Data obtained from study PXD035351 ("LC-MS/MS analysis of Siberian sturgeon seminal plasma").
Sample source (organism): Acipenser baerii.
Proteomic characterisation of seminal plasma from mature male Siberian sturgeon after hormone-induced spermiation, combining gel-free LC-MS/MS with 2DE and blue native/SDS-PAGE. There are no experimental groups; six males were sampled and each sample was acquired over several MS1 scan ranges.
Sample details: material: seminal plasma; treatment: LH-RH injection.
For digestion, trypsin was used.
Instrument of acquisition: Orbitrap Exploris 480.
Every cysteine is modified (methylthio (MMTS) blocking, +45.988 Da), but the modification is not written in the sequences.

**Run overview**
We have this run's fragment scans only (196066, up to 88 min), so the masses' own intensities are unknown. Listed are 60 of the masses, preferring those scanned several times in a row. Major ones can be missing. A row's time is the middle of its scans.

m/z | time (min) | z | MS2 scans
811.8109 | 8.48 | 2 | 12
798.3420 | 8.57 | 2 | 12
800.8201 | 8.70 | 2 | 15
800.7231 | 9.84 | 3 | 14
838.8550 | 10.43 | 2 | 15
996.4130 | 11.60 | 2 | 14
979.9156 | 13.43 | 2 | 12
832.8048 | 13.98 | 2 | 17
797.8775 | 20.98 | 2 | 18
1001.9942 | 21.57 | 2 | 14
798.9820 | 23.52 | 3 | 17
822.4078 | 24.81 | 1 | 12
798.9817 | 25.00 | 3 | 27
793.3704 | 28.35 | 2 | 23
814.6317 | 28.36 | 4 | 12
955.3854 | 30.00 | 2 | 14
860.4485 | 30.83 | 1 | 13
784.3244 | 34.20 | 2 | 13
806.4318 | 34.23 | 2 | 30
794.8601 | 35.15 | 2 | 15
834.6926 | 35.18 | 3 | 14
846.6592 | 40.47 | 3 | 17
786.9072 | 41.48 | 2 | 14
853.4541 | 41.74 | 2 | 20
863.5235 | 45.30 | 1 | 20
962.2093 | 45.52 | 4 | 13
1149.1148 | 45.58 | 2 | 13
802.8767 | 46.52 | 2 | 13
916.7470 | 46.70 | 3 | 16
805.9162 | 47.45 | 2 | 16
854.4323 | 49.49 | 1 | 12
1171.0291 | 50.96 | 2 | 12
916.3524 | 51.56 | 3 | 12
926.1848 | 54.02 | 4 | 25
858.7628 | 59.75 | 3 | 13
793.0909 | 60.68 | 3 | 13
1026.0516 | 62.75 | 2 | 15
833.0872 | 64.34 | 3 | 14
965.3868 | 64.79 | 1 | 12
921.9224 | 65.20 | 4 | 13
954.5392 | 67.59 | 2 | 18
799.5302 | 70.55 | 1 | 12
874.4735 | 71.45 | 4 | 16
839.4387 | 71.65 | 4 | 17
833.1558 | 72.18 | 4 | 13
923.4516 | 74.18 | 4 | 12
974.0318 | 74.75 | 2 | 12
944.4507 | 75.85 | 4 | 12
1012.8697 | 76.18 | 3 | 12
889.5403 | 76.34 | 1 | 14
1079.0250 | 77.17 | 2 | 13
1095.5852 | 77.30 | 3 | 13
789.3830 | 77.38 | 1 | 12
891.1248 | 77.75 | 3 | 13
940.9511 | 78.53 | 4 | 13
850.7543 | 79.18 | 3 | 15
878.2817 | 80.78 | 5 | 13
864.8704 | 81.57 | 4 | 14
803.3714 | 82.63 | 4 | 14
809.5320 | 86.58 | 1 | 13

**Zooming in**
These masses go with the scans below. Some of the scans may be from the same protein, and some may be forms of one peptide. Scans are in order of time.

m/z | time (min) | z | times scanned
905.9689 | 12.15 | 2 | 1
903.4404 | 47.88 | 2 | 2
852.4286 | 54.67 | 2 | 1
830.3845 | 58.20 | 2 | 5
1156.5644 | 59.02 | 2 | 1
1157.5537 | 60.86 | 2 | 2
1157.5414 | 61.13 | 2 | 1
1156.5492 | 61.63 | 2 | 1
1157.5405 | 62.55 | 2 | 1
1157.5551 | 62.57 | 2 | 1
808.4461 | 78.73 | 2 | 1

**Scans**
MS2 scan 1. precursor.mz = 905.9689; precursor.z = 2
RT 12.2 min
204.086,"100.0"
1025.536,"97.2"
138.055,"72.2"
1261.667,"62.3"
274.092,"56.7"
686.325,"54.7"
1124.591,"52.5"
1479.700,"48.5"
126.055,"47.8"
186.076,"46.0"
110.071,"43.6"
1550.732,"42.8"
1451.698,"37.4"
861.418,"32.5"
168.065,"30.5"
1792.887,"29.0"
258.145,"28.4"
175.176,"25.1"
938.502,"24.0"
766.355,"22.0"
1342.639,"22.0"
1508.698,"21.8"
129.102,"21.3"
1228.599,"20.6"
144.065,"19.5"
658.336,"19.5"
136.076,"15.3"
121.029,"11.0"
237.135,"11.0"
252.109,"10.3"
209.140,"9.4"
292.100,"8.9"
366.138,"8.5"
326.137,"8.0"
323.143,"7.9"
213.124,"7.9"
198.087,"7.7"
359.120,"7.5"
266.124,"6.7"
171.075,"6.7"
Top hit: TGVYQHVSGEAVGGHAIK isolated at M+1, probability 99%
Source protein: Cathepsin B (EOD39_9546, A0A444U0E2, Acipenser ruthenus)
Ion assignments: imm H at 110.071, y1-H2O at 129.102, imm Y at 136.076, internal-HV-CO at 209.140, internal-HV at 237.135, internal-GGH at 252.109, b3 at 258.145, internal-QH at 266.124, b6 at 686.325, y10 at 938.502, y11 at 1025.536, b12 at 1228.599, y13 at 1261.667, b14 at 1342.639, a15 at 1451.698, b15 at 1479.700, b16 at 1550.732

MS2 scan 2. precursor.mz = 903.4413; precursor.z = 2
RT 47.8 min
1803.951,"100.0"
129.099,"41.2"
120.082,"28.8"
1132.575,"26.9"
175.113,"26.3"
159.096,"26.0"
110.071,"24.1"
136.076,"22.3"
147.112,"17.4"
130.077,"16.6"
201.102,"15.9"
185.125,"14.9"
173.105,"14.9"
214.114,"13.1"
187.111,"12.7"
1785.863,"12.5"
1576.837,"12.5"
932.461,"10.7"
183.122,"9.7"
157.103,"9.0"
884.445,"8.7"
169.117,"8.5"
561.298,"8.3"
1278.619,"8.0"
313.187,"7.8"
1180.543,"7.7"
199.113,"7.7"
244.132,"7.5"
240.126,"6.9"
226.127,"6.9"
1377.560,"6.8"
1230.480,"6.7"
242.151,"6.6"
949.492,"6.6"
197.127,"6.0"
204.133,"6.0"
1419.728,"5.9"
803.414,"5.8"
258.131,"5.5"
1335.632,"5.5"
Top hit: AESSGEISIEEIDLEGK, probability 90%
Source protein: Lamin-B2 (EOD39_20043, A0A444UWK2, Acipenser ruthenus)
Ion assignments: y1 at 147.112, y2-NH3 at 187.111, y2 at 204.133, y5 at 561.298, y7 at 803.414, y8 at 932.461, y10 at 1132.575

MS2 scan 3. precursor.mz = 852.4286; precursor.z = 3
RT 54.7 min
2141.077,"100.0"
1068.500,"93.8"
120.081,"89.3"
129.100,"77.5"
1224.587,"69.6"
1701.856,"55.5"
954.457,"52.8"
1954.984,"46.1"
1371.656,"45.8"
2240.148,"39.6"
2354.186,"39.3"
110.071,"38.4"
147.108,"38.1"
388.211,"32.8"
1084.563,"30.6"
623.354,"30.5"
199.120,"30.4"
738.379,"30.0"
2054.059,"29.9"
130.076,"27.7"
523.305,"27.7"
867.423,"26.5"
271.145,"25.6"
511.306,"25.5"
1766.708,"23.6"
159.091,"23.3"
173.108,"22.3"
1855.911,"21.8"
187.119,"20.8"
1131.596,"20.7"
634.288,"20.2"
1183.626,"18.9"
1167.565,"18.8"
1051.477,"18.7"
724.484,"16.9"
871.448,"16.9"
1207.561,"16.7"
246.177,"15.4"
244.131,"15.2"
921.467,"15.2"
Top hit: LKQIDVSN[Deamidated]GQVFGVNSEDSIFTR isolated at M+1, probability 85%
Source protein: Fish-egg lectin-like isoform X2 (AOXY_G27236, A0AAD8CRQ7, Acipenser oxyrinchus)
Ion assignments: imm F at 120.081, y2-NH3++ at 130.076, y5 at 623.354, y6 at 738.379, y7 at 867.423, y8 at 954.457, y9-NH3 at 1051.477, y9 at 1068.500, b10 at 1084.563, y10 at 1167.565, b11 at 1183.626, y11-NH3 at 1207.561, y11 at 1224.587, y12 at 1371.656

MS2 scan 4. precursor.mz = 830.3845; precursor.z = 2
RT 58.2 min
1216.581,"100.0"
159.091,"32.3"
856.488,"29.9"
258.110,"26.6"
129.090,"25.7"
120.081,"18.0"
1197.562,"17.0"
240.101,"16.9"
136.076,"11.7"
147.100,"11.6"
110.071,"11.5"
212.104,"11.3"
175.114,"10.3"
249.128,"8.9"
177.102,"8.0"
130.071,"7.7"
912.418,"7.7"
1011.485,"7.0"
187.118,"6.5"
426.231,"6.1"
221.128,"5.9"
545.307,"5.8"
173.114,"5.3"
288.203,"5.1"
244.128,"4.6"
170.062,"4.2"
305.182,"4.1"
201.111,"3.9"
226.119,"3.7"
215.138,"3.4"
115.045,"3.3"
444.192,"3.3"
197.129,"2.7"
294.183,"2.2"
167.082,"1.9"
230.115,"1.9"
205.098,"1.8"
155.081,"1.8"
Top hit: EQWPNCPTIQEIR, probability 90%
Source protein: Cathepsin B (EOD39_9546, A0A444U0E2, Acipenser ruthenus)
Ion assignments: imm W at 159.091, internal-TI-H2O at 197.129, internal-PN at 212.104, internal-TI at 215.138, a2 at 230.115, b2-H2O at 240.101, b2 at 258.110, y2 at 288.203, b3 at 444.192, y4 at 545.307, y7 at 856.488, y10 at 1216.581

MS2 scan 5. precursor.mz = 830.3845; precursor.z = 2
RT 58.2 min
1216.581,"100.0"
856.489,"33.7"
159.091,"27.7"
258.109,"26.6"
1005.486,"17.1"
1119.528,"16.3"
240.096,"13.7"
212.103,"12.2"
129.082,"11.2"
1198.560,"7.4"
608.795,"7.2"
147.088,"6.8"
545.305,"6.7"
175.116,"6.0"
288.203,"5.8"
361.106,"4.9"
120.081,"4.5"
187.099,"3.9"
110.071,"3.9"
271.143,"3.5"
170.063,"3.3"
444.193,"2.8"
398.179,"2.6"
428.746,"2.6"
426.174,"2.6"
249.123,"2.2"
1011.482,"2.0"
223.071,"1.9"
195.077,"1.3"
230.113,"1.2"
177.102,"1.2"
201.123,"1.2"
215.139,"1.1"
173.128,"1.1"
Same precursor as scan 4 and at about the same time. Recurring here: scan 4's b2, y2, y4, y7 and y10.
Top hit: EQWPNCPTIQEIR, probability 99%
Source protein: Cathepsin B (EOD39_9546, A0A444U0E2, Acipenser ruthenus)
Ion assignments: imm W at 159.091, y1 at 175.116, internal-PN at 212.103, internal-TI at 215.139, a2 at 230.113, b2-H2O at 240.096, b2 at 258.109, y2 at 288.203, internal-WPN at 398.179, b3-H2O at 426.174, y7++ at 428.746, y4 at 545.305, y10++ at 608.795, y7 at 856.489, y8 at 1005.486, y9 at 1119.528, y10-H2O at 1198.560, y10 at 1216.581

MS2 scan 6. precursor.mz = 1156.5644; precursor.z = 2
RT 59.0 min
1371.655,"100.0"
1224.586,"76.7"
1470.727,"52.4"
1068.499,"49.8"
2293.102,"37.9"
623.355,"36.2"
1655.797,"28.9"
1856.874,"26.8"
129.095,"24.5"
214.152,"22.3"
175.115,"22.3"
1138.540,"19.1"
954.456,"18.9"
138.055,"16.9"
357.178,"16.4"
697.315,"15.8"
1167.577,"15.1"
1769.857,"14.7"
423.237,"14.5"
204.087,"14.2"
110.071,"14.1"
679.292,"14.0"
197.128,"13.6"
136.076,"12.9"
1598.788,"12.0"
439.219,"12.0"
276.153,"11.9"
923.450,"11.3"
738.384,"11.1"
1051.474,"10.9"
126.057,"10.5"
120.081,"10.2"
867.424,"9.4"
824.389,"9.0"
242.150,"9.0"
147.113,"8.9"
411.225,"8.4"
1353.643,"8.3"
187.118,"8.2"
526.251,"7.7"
Top hit: QIDVSNGQVFGVNSEDSIFTR, probability 99%
Source protein: Fish-egg lectin-like isoform X2 (AOXY_G27236, A0AAD8CRQ7, Acipenser oxyrinchus)
Ion assignments: imm F at 120.081, a2 at 214.152, b2 at 242.150, b3 at 357.178, y3 at 423.237, b4-NH3 at 439.219, b5-NH3 at 526.251, y5 at 623.355, b7-NH3 at 697.315, y6 at 738.384, b8-H2O at 824.389, y7 at 867.424, b9-H2O at 923.450, y8 at 954.456, y9-NH3 at 1051.474, y9 at 1068.499, y10 at 1167.577, y11 at 1224.586, y12-H2O at 1353.643, y12 at 1371.655, y13 at 1470.727, y14 at 1598.788, y15 at 1655.797, y16 at 1769.857, y17 at 1856.874

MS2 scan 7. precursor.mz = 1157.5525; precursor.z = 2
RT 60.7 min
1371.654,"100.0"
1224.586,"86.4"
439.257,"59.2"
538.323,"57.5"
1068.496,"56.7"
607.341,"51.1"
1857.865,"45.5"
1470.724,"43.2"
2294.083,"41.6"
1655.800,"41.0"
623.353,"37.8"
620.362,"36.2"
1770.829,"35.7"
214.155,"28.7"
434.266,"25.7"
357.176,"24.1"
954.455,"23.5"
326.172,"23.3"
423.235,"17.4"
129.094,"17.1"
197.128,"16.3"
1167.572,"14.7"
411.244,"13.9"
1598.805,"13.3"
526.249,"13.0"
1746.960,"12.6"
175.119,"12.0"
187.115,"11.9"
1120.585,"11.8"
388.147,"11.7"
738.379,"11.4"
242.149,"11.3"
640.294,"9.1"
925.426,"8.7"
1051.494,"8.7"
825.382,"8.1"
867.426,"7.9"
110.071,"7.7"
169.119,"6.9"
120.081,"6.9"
Top hit: QIDVSN[Deamidated]GQVFGVNSEDSIFTR isolated at M+1, probability 90%
Source protein: Fish-egg lectin-like isoform X2 (AOXY_G27236, A0AAD8CRQ7, Acipenser oxyrinchus)
Ion assignments: imm F at 120.081, y1 at 175.119, a2 at 214.155, b2 at 242.149, b3 at 357.176, internal-SN[Deamidated]GQ at 388.147, y3 at 423.235, b5-NH3 at 526.249, y5 at 623.353, b6-H2O at 640.294, y6 at 738.379, b8-H2O at 825.382, y7 at 867.426, b9-NH3 at 925.426, y8 at 954.455, y9 at 1068.496, y10 at 1167.572, y11 at 1224.586, y12 at 1371.654, y13 at 1470.724, y15 at 1655.800, y16 at 1770.829, y17 at 1857.865

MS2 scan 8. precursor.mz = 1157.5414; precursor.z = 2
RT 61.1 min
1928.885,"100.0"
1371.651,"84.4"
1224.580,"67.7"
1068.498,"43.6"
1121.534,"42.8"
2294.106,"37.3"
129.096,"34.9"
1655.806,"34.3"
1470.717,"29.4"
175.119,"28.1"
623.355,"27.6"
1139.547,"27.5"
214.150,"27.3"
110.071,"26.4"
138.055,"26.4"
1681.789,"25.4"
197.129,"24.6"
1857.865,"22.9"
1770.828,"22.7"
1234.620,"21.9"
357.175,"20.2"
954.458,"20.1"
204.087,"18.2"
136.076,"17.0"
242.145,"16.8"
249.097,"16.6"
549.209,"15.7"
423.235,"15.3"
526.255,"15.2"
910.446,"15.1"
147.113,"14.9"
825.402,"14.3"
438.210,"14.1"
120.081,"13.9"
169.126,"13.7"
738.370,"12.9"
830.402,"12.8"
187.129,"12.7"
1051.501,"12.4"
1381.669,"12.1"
Top hit: QIDVSN[Deamidated]GQVFGVNSEDSIFTR isolated at M+1, probability 85%
Source protein: Fish-egg lectin-like isoform X2 (AOXY_G27236, A0AAD8CRQ7, Acipenser oxyrinchus)
Ion assignments: imm F at 120.081, y1 at 175.119, b3 at 357.175, y3 at 423.235, b5-NH3 at 526.255, y5 at 623.355, y6 at 738.370, y8 at 954.458, y9 at 1068.498, y11 at 1224.580, y12 at 1371.651, y13 at 1470.717, y15 at 1655.806, y16 at 1770.828, y17 at 1857.865

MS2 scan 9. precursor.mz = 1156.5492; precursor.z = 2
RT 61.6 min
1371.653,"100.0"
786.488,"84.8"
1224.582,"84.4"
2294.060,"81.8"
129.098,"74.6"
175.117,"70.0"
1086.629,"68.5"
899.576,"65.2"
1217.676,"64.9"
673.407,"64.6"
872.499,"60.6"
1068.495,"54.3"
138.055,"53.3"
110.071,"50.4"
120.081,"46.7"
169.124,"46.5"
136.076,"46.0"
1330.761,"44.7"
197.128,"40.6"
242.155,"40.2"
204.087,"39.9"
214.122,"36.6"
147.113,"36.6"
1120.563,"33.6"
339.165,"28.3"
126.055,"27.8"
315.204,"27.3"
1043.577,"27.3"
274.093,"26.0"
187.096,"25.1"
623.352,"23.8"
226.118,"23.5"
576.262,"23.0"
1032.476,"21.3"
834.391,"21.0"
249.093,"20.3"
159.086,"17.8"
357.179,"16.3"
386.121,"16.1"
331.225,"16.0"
The same precursor as scan 6, but 3 min later. Shared peaks include that scan's b3, y5, y9, y11 and y12.
Top hit: QIDVSNGQVFGVNSEDSIFTR, probability 90%
Source protein: Fish-egg lectin-like isoform X2 (AOXY_G27236, A0AAD8CRQ7, Acipenser oxyrinchus)
Ion assignments: imm F at 120.081, y1 at 175.117, b3-H2O at 339.165, b3 at 357.179, y5 at 623.352, y9 at 1068.495, y11 at 1224.582, y12 at 1371.653

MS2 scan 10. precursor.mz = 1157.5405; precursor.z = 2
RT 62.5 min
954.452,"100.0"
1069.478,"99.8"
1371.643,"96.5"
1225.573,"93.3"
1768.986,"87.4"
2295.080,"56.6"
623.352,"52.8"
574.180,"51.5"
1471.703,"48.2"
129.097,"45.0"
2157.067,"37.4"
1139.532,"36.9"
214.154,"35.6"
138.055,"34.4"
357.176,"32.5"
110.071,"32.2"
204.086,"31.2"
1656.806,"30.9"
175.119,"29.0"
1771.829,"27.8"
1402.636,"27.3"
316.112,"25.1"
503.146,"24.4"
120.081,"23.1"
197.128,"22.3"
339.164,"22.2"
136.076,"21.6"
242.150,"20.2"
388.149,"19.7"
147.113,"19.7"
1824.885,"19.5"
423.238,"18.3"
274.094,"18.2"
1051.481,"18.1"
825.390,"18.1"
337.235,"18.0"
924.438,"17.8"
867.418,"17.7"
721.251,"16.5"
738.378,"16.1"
Compared with scan 6, the neutral mass is about 1.95 Da heavier. Recurring here: scan 6's b2, b3, y3, y5, y6, y7 and y8. Moved by the same mass: that scan's y16 to 1771.829.
Top hit: QIDVSN[Deamidated]GQVFGVN[Deamidated]SEDSIFTR, probability 98%
Source protein: Fish-egg lectin-like isoform X2 (AOXY_G27236, A0AAD8CRQ7, Acipenser oxyrinchus)
Ion assignments: imm F at 120.081, y1 at 175.119, a2 at 214.154, b2 at 242.150, b3-H2O at 339.164, b3 at 357.176, internal-SN[Deamidated]GQ at 388.149, y3 at 423.238, y5 at 623.352, y6 at 738.378, y7 at 867.418, b9-H2O at 924.438, y8 at 954.452, y9-H2O at 1051.481, y9 at 1069.478, y11 at 1225.573, y13 at 1471.703, y15 at 1656.806, y16 at 1771.829

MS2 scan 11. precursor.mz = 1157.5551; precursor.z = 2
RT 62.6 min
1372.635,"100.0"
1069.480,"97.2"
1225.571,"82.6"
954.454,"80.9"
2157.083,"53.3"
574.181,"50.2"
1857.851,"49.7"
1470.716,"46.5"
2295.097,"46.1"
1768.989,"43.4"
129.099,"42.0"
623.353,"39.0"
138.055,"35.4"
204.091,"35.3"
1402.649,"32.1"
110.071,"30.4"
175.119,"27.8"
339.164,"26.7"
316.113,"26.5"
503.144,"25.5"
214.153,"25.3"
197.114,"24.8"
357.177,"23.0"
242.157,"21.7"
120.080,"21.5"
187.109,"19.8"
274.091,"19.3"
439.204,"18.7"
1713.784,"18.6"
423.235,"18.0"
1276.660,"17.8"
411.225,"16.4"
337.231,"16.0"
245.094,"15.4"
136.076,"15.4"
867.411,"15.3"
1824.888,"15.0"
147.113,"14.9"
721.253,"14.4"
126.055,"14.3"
Top hit: QIDVSNGQVFGVN[Deamidated]SEDSIFTR isolated at M+1, probability 85%
Source protein: Fish-egg lectin-like isoform X2 (AOXY_G27236, A0AAD8CRQ7, Acipenser oxyrinchus)
Ion assignments: imm F at 120.080, y1 at 175.119, internal-VS at 187.109, a2 at 214.153, b3-H2O at 339.164, b3 at 357.177, y3 at 423.235, y5 at 623.353, y8 at 954.454, y9 at 1069.480, y11 at 1225.571, y12 at 1372.635, y17 at 1857.851

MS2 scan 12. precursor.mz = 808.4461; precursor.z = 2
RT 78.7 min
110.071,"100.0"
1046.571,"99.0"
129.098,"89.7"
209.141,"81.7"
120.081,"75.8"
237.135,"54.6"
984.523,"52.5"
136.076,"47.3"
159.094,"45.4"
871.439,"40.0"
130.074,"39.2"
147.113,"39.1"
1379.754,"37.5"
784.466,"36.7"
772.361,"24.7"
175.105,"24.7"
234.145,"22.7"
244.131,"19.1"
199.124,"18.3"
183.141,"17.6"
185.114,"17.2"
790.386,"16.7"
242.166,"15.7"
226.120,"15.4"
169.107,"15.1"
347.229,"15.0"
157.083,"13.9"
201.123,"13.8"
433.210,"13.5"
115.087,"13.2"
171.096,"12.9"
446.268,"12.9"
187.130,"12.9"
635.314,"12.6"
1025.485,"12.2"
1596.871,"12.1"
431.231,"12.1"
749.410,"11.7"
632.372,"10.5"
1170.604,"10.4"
Top hit: HVSYDLGVLWVISK, probability 99%
Source protein: Fish-egg lectin-like isoform X2 (AOXY_G27236, A0AAD8CRQ7, Acipenser oxyrinchus)
Ion assignments: imm H at 110.071, imm Y at 136.076, y1 at 147.113, imm W at 159.094, internal-IS at 201.123, a2 at 209.141, y2 at 234.145, b2 at 237.135, y3 at 347.229, y5 at 632.372, b7 at 772.361, b8 at 871.439, b9 at 984.523, b10 at 1170.604, y12 at 1379.754

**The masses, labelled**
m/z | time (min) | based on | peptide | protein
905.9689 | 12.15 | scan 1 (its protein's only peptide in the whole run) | TGVYQHVSGEAVGGHAIK isolated at M+1 | Cathepsin B (A0A444U0E2) (rests on one peptide)
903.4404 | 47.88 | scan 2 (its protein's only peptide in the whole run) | AESSGEISIEEIDLEGK | Lamin-B2 (A0A444UWK2) (rests on one peptide)
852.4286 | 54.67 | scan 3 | LKQIDVSN[Deamidated]GQVFGVNSEDSIFTR isolated at M+1 | Fish-egg lectin-like isoform X2 (A0AAD8CRQ7)
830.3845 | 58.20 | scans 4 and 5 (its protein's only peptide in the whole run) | EQWPNCPTIQEIR | Cathepsin B (A0A444U0E2) (rests on one peptide)
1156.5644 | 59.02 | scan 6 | QIDVSNGQVFGVNSEDSIFTR | Fish-egg lectin-like isoform X2 (A0AAD8CRQ7)
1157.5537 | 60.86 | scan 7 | QIDVSN[Deamidated]GQVFGVNSEDSIFTR isolated at M+1 | Fish-egg lectin-like isoform X2 (A0AAD8CRQ7)
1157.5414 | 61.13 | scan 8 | QIDVSN[Deamidated]GQVFGVNSEDSIFTR isolated at M+1 | Fish-egg lectin-like isoform X2 (A0AAD8CRQ7)
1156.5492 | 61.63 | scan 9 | QIDVSNGQVFGVNSEDSIFTR | Fish-egg lectin-like isoform X2 (A0AAD8CRQ7)
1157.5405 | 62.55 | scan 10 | QIDVSN[Deamidated]GQVFGVN[Deamidated]SEDSIFTR | Fish-egg lectin-like isoform X2 (A0AAD8CRQ7)
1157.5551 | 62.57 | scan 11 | QIDVSNGQVFGVN[Deamidated]SEDSIFTR isolated at M+1 | Fish-egg lectin-like isoform X2 (A0AAD8CRQ7)
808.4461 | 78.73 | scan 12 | HVSYDLGVLWVISK | Fish-egg lectin-like isoform X2 (A0AAD8CRQ7)

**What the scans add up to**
- Scans 1, 4 and 5: 2 peptides of Cathepsin B (EOD39_9546, A0A444U0E2, Acipenser ruthenus). These scans cover residues 88-100 and 264-281 of its 339 residues.
- Scans 3, 6, 7, 8, 9, 10, 11 and 12: 3 peptides of Fish-egg lectin-like isoform X2 (AOXY_G27236, A0AAD8CRQ7, Acipenser oxyrinchus). These scans cover residues 27-49 and 232-245 of its 253 residues.